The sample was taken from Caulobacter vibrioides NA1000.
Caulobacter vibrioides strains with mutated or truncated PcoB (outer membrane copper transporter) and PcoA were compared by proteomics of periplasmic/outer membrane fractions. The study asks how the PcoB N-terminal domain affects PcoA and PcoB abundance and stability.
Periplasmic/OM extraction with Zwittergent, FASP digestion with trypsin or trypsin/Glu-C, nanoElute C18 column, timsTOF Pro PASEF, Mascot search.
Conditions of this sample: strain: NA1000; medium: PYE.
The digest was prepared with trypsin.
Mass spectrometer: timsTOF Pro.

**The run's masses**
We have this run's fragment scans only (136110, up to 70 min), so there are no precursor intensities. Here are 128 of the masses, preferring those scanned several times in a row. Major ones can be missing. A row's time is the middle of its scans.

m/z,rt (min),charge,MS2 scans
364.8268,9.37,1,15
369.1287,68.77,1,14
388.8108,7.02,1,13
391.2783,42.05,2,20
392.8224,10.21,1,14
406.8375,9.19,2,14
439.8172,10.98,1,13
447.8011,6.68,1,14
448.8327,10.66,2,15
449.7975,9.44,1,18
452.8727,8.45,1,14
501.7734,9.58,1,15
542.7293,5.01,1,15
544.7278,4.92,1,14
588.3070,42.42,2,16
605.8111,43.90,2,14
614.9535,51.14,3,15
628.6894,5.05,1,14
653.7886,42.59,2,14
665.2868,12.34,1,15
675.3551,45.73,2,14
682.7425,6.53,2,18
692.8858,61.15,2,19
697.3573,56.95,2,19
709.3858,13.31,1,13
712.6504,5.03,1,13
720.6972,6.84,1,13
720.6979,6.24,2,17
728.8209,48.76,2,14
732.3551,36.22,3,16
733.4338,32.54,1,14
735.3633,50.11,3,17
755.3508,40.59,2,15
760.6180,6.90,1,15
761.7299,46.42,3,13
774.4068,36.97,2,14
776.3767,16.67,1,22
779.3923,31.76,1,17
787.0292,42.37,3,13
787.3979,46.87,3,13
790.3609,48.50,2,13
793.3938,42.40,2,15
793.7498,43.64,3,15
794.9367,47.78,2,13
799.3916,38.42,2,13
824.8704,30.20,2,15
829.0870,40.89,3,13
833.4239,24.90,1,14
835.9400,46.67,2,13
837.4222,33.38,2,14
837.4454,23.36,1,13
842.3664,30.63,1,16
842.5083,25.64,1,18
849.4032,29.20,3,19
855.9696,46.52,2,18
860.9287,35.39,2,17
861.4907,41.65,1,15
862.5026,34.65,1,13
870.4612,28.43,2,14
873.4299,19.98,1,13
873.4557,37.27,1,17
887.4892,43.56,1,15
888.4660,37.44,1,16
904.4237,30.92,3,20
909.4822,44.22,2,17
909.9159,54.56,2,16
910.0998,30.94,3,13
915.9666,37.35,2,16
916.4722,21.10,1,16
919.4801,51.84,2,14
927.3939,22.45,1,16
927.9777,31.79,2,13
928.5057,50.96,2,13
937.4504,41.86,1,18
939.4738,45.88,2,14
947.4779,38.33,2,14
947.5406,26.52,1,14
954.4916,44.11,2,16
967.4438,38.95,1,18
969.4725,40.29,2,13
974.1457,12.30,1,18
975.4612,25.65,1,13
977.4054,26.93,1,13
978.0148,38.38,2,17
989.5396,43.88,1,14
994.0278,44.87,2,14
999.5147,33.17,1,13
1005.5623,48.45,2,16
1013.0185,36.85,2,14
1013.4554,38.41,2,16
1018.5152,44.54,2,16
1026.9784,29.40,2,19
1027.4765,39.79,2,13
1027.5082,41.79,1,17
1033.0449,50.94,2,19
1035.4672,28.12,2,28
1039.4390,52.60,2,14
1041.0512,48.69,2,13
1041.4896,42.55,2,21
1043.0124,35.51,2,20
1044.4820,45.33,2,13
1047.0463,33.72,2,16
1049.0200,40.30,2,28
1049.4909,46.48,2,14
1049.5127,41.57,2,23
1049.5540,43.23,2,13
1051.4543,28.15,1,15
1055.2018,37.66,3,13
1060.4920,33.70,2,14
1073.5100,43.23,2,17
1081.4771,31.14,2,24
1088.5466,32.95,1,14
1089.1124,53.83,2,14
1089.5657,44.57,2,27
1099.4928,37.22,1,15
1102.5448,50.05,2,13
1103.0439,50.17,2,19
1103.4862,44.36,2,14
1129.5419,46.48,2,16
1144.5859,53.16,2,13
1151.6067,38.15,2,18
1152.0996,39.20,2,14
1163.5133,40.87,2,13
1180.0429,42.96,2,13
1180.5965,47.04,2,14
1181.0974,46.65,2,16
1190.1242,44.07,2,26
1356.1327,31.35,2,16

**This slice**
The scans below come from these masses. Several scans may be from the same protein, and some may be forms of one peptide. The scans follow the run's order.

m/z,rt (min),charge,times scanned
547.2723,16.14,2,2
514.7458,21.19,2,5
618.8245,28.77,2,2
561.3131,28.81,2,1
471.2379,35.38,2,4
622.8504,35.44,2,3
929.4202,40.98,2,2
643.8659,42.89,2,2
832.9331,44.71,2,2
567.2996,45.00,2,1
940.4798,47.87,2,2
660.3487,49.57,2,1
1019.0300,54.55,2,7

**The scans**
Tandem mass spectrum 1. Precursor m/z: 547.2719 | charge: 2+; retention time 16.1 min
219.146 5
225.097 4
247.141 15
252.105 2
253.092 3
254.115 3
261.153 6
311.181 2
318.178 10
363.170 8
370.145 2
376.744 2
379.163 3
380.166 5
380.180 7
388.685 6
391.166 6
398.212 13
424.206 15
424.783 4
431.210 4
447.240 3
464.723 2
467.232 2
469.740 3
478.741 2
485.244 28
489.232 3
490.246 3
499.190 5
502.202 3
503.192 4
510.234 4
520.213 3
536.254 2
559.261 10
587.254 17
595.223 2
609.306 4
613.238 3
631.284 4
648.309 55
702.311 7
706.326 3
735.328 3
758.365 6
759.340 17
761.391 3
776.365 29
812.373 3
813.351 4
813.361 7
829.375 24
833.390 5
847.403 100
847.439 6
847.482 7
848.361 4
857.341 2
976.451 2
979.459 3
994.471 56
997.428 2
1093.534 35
Annotated peaks:
  261.153 y2
  398.212 y3
  485.244 y4
  648.309 y5
  776.365 y6
  388.685 y6^2
  847.403 y7
  424.206 y7^2
  994.471 y8
  247.141 b2
  318.178 b3
  609.306 b5
  833.390 b7
  467.232 y4-H2O
  631.284 y5-NH3
  759.340 y6-NH3
  976.451 y8-H2O
  489.232 y8-NH3^2
  219.146 a2
  1093.534 parent
  225.097 internal SH
  502.202 internal YSHN
  510.234 internal FAQY
Best hit: VFAQYSHNK [99%]
Protein: TonB-dependent outer membrane receptor (CCNA_01155, A0A0H3C8S1)

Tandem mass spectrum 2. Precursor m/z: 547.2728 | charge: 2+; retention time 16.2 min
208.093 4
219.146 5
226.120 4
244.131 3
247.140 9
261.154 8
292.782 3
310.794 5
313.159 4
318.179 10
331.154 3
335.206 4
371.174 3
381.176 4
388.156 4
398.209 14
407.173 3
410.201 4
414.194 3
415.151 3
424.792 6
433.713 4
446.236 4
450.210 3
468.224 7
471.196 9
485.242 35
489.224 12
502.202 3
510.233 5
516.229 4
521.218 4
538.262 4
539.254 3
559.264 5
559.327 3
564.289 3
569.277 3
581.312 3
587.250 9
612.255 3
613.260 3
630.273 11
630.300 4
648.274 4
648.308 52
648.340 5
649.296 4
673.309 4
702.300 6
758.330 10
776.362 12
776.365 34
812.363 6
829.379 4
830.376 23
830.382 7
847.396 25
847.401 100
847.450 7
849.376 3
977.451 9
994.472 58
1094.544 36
Same precursor as scan 1 and at about the same time. Recurring here: scan 1's b3, y2, y3, y4, y5, y6, y7 and y8.
Annotated peaks:
  261.154 y2
  398.209 y3
  485.242 y4
  648.308 y5
  776.365 y6
  847.401 y7
  994.472 y8
  247.140 b2
  318.179 b3
  446.236 b4
  244.131 y2-NH3
  468.224 y4-NH3
  630.300 y5-H2O
  829.379 y7-H2O
  830.382 y7-NH3
  977.451 y8-NH3
  489.224 y8-NH3^2
  219.146 a2
  538.262 parent-H2O^2
  388.156 internal YSH
  502.202 internal YSHN
  510.233 internal FAQY
Best hit: VFAQYSHNK [99%]
Protein: TonB-dependent outer membrane receptor (CCNA_01155, A0A0H3C8S1)

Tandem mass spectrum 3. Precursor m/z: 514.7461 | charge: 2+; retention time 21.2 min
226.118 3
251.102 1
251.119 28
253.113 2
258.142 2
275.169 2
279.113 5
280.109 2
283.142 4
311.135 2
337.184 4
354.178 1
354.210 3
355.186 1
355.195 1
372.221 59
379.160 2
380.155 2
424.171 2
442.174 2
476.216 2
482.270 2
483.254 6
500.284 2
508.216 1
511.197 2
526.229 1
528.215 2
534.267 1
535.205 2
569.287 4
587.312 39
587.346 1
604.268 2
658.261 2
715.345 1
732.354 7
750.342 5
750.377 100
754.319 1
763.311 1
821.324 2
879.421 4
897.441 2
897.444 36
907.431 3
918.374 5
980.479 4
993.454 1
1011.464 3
Annotated peaks:
  275.169 y2
  372.221 y3
  500.284 y4
  587.312 y5
  750.377 y6
  897.444 y7
  279.113 b2
  442.174 b3
  754.319 b6
  258.142 y2-NH3
  354.210 y3-H2O
  355.195 y3-NH3
  482.270 y4-H2O
  483.254 y4-NH3
  732.354 y6-H2O
  879.421 y7-H2O
  424.171 b3-H2O
  511.197 b4-H2O
  251.119 a2
  226.118 internal QP
  251.102 internal YS
  283.142 internal FY-CO
  311.135 internal FY
  379.160 internal YSQ
  526.229 internal FYSQ
Best hit: MFYSQPQK [99%]
Protein: TonB-dependent outer membrane receptor (CCNA_01155, A0A0H3C8S1)

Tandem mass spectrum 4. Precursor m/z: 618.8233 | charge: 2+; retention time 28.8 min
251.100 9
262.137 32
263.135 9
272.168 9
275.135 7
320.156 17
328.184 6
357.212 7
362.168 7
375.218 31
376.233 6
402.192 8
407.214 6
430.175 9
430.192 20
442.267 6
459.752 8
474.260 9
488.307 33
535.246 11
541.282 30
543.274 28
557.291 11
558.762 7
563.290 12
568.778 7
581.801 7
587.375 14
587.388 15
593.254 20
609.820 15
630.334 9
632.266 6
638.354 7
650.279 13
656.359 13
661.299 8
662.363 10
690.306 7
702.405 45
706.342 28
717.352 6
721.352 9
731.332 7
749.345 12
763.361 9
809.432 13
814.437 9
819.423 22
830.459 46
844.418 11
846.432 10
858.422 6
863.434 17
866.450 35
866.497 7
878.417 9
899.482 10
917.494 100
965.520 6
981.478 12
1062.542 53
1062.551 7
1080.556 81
Annotated peaks:
  262.137 y2
  375.218 y3
  488.307 y4
  587.375 y5
  702.405 y6
  830.459 y7
  917.494 y8
  1080.556 y9
  320.156 b3
  535.246 b5
  650.279 b6
  749.345 b7
  357.212 y3-H2O
  407.214 y7-NH3^2
  899.482 y8-H2O
  1062.542 y9-H2O
  581.801 y10-NH3^2
  632.266 b6-H2O
  731.332 b7-H2O
  844.418 b8-H2O
  721.352 a7
  609.820 parent-H2O^2
  251.100 internal YS
  328.184 internal DVI
  430.192 internal SQDV
Best hit: GVYSQDVILKD [99%]
Protein: TonB-dependent outer membrane receptor (CCNA_01155, A0A0H3C8S1)

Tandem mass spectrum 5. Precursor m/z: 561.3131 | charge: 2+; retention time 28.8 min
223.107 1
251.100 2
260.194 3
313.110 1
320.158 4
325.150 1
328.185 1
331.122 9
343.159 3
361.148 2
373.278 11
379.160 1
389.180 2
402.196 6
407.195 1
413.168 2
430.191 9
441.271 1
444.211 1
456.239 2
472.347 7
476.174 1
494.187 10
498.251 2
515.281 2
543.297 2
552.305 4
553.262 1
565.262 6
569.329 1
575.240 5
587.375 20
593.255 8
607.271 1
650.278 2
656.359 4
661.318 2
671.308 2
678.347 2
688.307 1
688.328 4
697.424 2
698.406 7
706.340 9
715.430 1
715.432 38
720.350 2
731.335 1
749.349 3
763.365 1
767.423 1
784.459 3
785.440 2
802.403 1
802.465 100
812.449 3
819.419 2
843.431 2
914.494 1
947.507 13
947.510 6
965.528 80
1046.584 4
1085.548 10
Against scan 4, this peptide measures about 115.02 Da lighter. Recurring here: that scan's b3, b6 and b7. Moved by the same mass: that scan's y3 to 260.194 (y2 here), y4 to 373.278 (y3 here), y5 to 472.347 (y4 here), y6 to 587.375 (y5 here), y7 to 715.432 (y6 here).
Annotated peaks:
  260.194 y2
  373.278 y3
  472.347 y4
  587.375 y5
  715.432 y6
  802.465 y7
  965.528 y8
  320.158 b3
  407.195 b4
  650.278 b6
  749.349 b7
  697.424 y6-H2O
  698.406 y6-NH3
  784.459 y7-H2O
  785.440 y7-NH3
  947.510 y8-H2O
  1046.584 y9-H2O
  389.180 b4-H2O
  731.335 b7-H2O
  552.305 parent-H2O^2
  223.107 internal YS-CO
  251.100 internal YS
  328.185 internal DVI
  331.122 internal SQD
  343.159 internal QDV
  361.148 internal YSQ-H2O
  379.160 internal YSQ
  430.191 internal SQDV
  441.271 internal DVIL
  494.187 internal YSQD
Best hit: GVYSQDVILK [99%]
Protein: TonB-dependent outer membrane receptor (CCNA_01155, A0A0H3C8S1)

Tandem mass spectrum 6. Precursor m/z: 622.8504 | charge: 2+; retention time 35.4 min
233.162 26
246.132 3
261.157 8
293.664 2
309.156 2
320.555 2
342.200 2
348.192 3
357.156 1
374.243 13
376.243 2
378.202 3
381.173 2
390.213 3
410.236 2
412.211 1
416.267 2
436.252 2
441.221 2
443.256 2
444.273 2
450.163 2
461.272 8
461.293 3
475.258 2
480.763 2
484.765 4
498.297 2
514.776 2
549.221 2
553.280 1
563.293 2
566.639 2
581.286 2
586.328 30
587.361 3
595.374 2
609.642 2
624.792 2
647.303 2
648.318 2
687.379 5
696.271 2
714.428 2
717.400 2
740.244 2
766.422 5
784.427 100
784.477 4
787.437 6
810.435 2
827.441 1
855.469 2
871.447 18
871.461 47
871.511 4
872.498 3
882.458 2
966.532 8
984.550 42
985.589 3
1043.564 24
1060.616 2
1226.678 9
Annotated peaks:
  390.213 y3
  586.328 y5
  293.664 y5^2
  687.379 y6
  784.427 y7
  871.461 y8
  984.550 y9
  261.157 b2
  374.243 b3
  461.272 b4
  766.422 y7-H2O
  966.532 y9-H2O
  233.162 a2
Best hit: FILSPTPVTNR [99%]
Protein: TonB-dependent outer membrane receptor (CCNA_01155, A0A0H3C8S1)

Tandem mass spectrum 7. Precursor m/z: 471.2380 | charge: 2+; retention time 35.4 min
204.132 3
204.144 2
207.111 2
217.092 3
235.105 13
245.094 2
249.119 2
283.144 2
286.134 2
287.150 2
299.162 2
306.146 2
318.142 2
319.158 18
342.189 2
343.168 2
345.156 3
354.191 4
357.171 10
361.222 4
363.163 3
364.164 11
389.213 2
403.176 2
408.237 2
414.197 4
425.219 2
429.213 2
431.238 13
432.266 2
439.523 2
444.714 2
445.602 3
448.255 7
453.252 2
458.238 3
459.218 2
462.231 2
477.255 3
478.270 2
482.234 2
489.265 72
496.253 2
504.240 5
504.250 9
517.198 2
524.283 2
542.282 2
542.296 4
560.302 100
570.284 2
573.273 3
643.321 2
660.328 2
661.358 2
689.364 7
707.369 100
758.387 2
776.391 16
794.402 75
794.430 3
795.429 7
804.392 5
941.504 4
Annotated peaks:
  204.132 y2
  319.158 y3
  489.265 y5
  560.302 y6
  707.369 y7
  354.191 y7^2
  794.402 y8
  235.105 b2
  542.296 y6-H2O
  689.364 y7-H2O
  776.391 y8-H2O
  364.164 b3-H2O
  207.111 a2
  462.231 parent-H2O^2
  306.146 internal SFA
  363.163 internal SFAG
Best hit: FSFAGLDGK [99%]
Protein: TonB-dependent outer membrane receptor (CCNA_01155, A0A0H3C8S1)

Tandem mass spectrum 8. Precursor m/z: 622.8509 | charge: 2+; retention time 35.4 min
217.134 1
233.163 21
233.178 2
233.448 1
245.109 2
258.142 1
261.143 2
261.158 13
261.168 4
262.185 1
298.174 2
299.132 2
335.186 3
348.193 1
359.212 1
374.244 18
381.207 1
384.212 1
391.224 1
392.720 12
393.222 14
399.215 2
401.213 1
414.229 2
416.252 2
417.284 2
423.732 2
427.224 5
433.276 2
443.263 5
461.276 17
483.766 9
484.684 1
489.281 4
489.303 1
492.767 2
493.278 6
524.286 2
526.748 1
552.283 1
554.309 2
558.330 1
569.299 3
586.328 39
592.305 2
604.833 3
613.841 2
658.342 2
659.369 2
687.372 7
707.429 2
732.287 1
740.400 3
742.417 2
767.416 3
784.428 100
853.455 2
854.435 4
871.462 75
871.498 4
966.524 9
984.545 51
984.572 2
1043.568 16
The same precursor as scan 6 and at about the same time. The peaks in common include scan 6's b2, b3, b4, y5, y6, y7, y8 and y9.
Annotated peaks:
  489.281 y4
  586.328 y5
  687.372 y6
  784.428 y7
  392.720 y7^2
  871.462 y8
  984.545 y9
  261.158 b2
  374.244 b3
  461.276 b4
  558.330 b5
  659.369 b6
  569.299 y5-NH3
  335.186 y6-H2O^2
  767.416 y7-NH3
  384.212 y7-NH3^2
  853.455 y8-H2O
  854.435 y8-NH3
  427.224 y8-H2O^2
  966.524 y9-H2O
  483.766 y9-H2O^2
  443.263 b4-H2O
  233.163 a2
  613.841 parent-H2O^2
  298.174 internal LSP
Best hit: FILSPTPVTNR [99%]
Protein: TonB-dependent outer membrane receptor (CCNA_01155, A0A0H3C8S1)

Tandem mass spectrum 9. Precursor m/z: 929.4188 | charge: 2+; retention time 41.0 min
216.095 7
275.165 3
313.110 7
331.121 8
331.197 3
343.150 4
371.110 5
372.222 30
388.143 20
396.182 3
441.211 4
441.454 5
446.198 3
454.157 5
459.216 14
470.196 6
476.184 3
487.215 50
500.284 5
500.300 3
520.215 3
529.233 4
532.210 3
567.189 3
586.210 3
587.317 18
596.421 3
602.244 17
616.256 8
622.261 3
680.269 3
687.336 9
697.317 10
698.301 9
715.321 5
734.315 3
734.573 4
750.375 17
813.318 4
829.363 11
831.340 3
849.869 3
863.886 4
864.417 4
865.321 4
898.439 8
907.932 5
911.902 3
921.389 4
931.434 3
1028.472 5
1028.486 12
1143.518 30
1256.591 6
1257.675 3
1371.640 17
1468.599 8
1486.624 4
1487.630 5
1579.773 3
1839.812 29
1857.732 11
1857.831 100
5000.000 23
Relative to scan 3, this peptide measures about 829.35 Da heavier. The peaks in common include that scan's y3, y4, y5 and y6.
Annotated peaks:
  372.222 y3
  500.284 y4
  587.317 y5
  750.375 y6
  1028.486 y8
  1143.518 y9
  1256.591 y10
  1371.640 y11
  216.095 b2
  331.121 b3
  388.143 b4
  487.215 b5
  602.244 b6
  715.321 b7
  1486.624 b13
  863.886 y15-NH3^2
  313.110 b3-H2O
  470.196 b5-NH3
  697.317 b7-H2O
  698.301 b7-NH3
  813.318 b8-NH3
  1468.599 b13-H2O
  459.216 a5
  1857.831 parent
  441.211 internal SQPQ
  1487.630 b13+i
Best hit: NTDGVDLDMFYSQPQK [99%]
Protein: TonB-dependent outer membrane receptor (CCNA_01155, A0A0H3C8S1)

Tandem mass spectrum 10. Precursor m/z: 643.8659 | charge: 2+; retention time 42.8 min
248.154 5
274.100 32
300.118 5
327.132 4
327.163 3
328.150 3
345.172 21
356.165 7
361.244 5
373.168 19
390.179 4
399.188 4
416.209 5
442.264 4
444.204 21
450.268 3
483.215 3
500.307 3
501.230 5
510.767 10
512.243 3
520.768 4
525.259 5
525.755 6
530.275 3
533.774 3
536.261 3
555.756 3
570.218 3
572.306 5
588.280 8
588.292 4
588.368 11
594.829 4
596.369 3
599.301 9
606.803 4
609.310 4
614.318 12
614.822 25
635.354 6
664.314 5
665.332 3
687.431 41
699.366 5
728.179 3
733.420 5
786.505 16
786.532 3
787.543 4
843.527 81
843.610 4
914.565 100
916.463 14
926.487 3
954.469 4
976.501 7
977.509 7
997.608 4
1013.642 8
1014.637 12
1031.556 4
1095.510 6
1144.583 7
Annotated peaks:
  361.244 y3
  588.368 y5
  687.431 y6
  786.505 y7
  843.527 y8
  914.565 y9
  1013.642 y10
  274.100 b3
  373.168 b4
  444.204 b5
  501.230 b6
  699.366 b8
  926.487 b10
  483.215 b6-H2O
  635.354 parent-NH3^2
  442.264 internal NIIT
Best hit: SDAVAGVVNIITK [99%]
Protein: TonB-dependent outer membrane receptor (CCNA_01155, A0A0H3C8S1)

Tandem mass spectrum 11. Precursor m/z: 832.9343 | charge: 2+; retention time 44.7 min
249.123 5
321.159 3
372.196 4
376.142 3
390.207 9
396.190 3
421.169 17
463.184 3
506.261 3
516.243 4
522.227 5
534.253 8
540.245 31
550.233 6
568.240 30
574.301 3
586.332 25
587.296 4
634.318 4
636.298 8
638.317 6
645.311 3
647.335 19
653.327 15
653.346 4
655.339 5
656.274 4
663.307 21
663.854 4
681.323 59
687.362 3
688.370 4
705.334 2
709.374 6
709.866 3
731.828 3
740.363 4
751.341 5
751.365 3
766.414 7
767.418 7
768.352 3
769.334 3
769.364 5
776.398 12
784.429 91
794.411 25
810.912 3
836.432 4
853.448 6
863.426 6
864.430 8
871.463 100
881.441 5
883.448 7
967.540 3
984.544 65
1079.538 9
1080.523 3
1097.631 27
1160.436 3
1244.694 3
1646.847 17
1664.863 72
Relative to scan 8, the neutral mass is about 420.17 Da heavier. The peaks in common include that scan's y5, y7, y8 and y9. Shifted by that mass: that scan's b2 to 681.323 (b6 here), b3 to 794.411 (b7 here), b4 to 881.441 (b8 here), b6 to 1079.538 (b10 here).
Annotated peaks:
  390.207 y3
  586.332 y5
  784.429 y7
  871.463 y8
  984.544 y9
  1097.631 y10
  1244.694 y11
  249.123 b2
  421.169 b4
  568.240 b5
  681.323 b6
  794.411 b7
  881.441 b8
  1079.538 b10
  372.196 y3-H2O
  766.414 y7-H2O
  853.448 y8-H2O
  550.233 b5-H2O
  663.307 b6-H2O
  776.398 b7-H2O
  863.426 b8-H2O
  540.245 a5
  653.327 a6
  1664.863 parent
Best hit: FTGDFILSPTPVTNR [99%]
Protein: TonB-dependent outer membrane receptor (CCNA_01155, A0A0H3C8S1)

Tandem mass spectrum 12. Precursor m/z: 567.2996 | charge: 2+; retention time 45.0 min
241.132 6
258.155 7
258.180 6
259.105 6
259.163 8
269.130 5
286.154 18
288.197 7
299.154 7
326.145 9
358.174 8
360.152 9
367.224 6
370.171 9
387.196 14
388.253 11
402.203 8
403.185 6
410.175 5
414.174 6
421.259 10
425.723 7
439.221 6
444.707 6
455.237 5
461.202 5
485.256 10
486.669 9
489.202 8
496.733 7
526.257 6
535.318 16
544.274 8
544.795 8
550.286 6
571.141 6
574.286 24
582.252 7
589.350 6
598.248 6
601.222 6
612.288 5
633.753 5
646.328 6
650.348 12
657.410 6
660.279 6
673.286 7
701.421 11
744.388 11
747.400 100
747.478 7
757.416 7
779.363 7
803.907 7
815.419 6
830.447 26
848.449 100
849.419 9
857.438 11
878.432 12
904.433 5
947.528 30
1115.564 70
Annotated peaks:
  388.253 y4
  535.318 y5
  650.348 y6
  747.400 y7
  848.449 y8
  286.154 b2
  387.196 b3
  830.447 y8-H2O
  258.155 a2
  360.152 internal PDF
  461.202 internal TPDF
  544.274 internal PDFLA
Best hit: WVTPDFLAGK [99%]
Protein: TonB-dependent outer membrane receptor (CCNA_01155, A0A0H3C8S1)

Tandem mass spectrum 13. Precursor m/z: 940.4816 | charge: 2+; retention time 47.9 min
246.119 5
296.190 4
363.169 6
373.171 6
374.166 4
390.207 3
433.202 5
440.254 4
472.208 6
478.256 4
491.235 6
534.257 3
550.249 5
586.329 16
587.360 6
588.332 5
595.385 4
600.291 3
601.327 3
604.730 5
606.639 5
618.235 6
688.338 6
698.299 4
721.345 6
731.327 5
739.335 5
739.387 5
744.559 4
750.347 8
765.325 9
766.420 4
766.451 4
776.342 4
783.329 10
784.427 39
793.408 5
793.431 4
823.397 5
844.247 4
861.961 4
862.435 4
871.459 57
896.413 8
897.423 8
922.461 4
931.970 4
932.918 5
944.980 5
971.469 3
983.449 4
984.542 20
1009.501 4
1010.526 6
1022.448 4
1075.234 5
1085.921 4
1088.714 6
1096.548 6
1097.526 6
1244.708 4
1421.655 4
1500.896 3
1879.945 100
Against scan 11, this peptide measures about 215.09 Da heavier. The peaks in common include that scan's y3, y5, y7, y8, y9 and y11. Moved by the same mass: that scan's b5 to 783.329 (b8 here), b6 to 896.413 (b9 here), b7 to 1009.501 (b10 here), b8 to 1096.548 (b11 here).
Annotated peaks:
  390.207 y3
  586.329 y5
  784.427 y7
  871.459 y8
  984.542 y9
  1244.708 y11
  363.169 b4
  783.329 b8
  896.413 b9
  1009.501 b10
  1096.548 b11
  766.420 y7-H2O
  765.325 b8-H2O
  931.970 parent-NH3^2
  1879.945 parent
  897.423 b9+i
Best hit: SAGFTGDFILSPTPVTNR [90%]
Protein: TonB-dependent outer membrane receptor (CCNA_01155, A0A0H3C8S1)

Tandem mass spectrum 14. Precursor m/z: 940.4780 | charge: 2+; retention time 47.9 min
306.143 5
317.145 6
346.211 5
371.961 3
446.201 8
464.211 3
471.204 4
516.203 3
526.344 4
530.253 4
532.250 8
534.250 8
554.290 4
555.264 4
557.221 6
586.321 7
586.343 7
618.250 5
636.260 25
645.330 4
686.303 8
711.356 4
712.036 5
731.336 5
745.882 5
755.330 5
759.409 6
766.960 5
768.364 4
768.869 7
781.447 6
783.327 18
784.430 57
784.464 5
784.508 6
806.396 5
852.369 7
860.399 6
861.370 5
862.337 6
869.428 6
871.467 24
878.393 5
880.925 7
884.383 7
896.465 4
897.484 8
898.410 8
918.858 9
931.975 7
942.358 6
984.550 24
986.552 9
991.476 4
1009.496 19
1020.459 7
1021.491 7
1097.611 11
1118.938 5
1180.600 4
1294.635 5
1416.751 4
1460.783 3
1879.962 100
The same precursor as scan 13 and at about the same time. Shared peaks include that scan's b8, b10, y5, y7, y8 and y9.
Annotated peaks:
  586.321 y5
  784.430 y7
  871.467 y8
  984.550 y9
  1097.611 y10
  1416.751 y13
  759.409 y14^2
  464.211 b5
  636.260 b7
  783.327 b8
  1009.496 b10
  1294.635 b13
  446.201 b5-H2O
  618.250 b7-H2O
  878.393 b9-H2O
  991.476 b10-H2O
  755.330 a8
  931.975 parent-NH3^2
  1879.962 parent
  306.143 internal GFT
Best hit: SAGFTGDFILSPTPVTNR [90%]
Protein: TonB-dependent outer membrane receptor (CCNA_01155, A0A0H3C8S1)

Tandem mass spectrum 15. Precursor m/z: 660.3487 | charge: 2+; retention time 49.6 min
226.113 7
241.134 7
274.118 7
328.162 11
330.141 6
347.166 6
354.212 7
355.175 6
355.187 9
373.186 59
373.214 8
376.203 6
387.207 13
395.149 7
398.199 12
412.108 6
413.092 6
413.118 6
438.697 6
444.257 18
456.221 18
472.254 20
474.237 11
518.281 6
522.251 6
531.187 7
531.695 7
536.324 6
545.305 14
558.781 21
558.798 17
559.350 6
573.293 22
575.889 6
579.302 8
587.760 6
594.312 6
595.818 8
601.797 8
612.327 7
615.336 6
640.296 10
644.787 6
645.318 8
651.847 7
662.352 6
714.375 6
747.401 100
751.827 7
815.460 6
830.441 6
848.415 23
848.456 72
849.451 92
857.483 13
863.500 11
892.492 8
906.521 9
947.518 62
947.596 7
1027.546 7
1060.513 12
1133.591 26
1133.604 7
Against scan 12, this peptide measures about 186.10 Da heavier. The peaks in common include that scan's y7 and y8. Shifted by that mass: scan 12's b2 to 472.254 (b4 here).
Annotated peaks:
  747.401 y7
  848.456 y8
  947.518 y9
  1133.604 y10
  373.186 b3
  472.254 b4
  830.441 y8-H2O
  355.175 b3-H2O
  444.257 a4
  274.118 internal SW
  474.237 internal SWVT
Best hit: VSWVTPDFLAGK [85%] or something else [15%]
Protein: TonB-dependent outer membrane receptor (CCNA_01155, A0A0H3C8S1)

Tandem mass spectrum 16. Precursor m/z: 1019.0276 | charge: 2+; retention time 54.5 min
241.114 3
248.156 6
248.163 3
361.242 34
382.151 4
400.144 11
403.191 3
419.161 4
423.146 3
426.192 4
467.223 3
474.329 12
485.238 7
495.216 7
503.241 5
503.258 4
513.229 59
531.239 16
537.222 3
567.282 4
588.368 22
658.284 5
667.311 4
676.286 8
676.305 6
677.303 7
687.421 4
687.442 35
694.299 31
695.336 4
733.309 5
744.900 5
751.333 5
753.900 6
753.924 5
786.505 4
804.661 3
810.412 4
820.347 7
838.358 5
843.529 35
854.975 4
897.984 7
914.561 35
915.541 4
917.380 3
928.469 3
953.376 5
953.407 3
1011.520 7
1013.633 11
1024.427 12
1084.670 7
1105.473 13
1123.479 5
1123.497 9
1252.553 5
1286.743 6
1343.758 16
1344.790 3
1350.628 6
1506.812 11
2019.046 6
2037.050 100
Relative to scan 10, the neutral mass is about 750.32 Da heavier. Shared peaks include that scan's y3, y5, y6, y7, y8, y9 and y10. Moved by the same mass: that scan's b3 to 1024.427 (b11 here), b4 to 1123.497 (b12 here).
Annotated peaks:
  248.163 y2
  361.242 y3
  474.329 y4
  588.368 y5
  687.442 y6
  786.505 y7
  843.529 y8
  914.561 y9
  1013.633 y10
  1084.670 y11
  1286.743 y13
  1343.758 y14
  1506.812 y15
  753.900 y15^2
  531.239 b6
  694.299 b7
  751.333 b8
  838.358 b9
  953.376 b10
  1024.427 b11
  1123.497 b12
  1350.628 b15
  744.900 y15-H2O^2
  400.144 b5-H2O
  513.229 b6-H2O
  676.286 b7-H2O
  733.309 b8-H2O
  820.347 b9-H2O
  1105.473 b12-H2O
  2037.050 parent
Best hit: DGASSIYGSDAVAGVVNIITK [99%]
Protein: TonB-dependent outer membrane receptor (CCNA_01155, A0A0H3C8S1)

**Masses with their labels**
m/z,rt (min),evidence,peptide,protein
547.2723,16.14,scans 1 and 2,VFAQYSHNK,TonB-dependent outer membrane receptor (A0A0H3C8S1)
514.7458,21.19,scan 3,MFYSQPQK,TonB-dependent outer membrane receptor (A0A0H3C8S1)
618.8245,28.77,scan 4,GVYSQDVILKD,TonB-dependent outer membrane receptor (A0A0H3C8S1)
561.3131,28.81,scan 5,GVYSQDVILK,TonB-dependent outer membrane receptor (A0A0H3C8S1)
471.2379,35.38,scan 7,FSFAGLDGK,TonB-dependent outer membrane receptor (A0A0H3C8S1)
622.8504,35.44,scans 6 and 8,FILSPTPVTNR,TonB-dependent outer membrane receptor (A0A0H3C8S1)
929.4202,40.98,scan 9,NTDGVDLDMFYSQPQK,TonB-dependent outer membrane receptor (A0A0H3C8S1)
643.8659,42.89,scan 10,SDAVAGVVNIITK,TonB-dependent outer membrane receptor (A0A0H3C8S1)
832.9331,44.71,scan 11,FTGDFILSPTPVTNR,TonB-dependent outer membrane receptor (A0A0H3C8S1)
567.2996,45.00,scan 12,WVTPDFLAGK,TonB-dependent outer membrane receptor (A0A0H3C8S1)
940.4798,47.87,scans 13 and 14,SAGFTGDFILSPTPVTNR,TonB-dependent outer membrane receptor (A0A0H3C8S1)
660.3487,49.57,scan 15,VSWVTPDFLAGK,TonB-dependent outer membrane receptor (A0A0H3C8S1)
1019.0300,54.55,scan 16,DGASSIYGSDAVAGVVNIITK,TonB-dependent outer membrane receptor (A0A0H3C8S1)

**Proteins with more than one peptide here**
- Scans 1, 2, 3, 4, 5, 6, 7, 8, 9, 10, 11, 12, 13, 14, 15 and 16: 13 peptides of TonB-dependent outer membrane receptor (CCNA_01155, A0A0H3C8S1). These scans cover residues 161-181, 183-198, 279-287, 402-419, 452-471 and 498-509 of its 977 residues.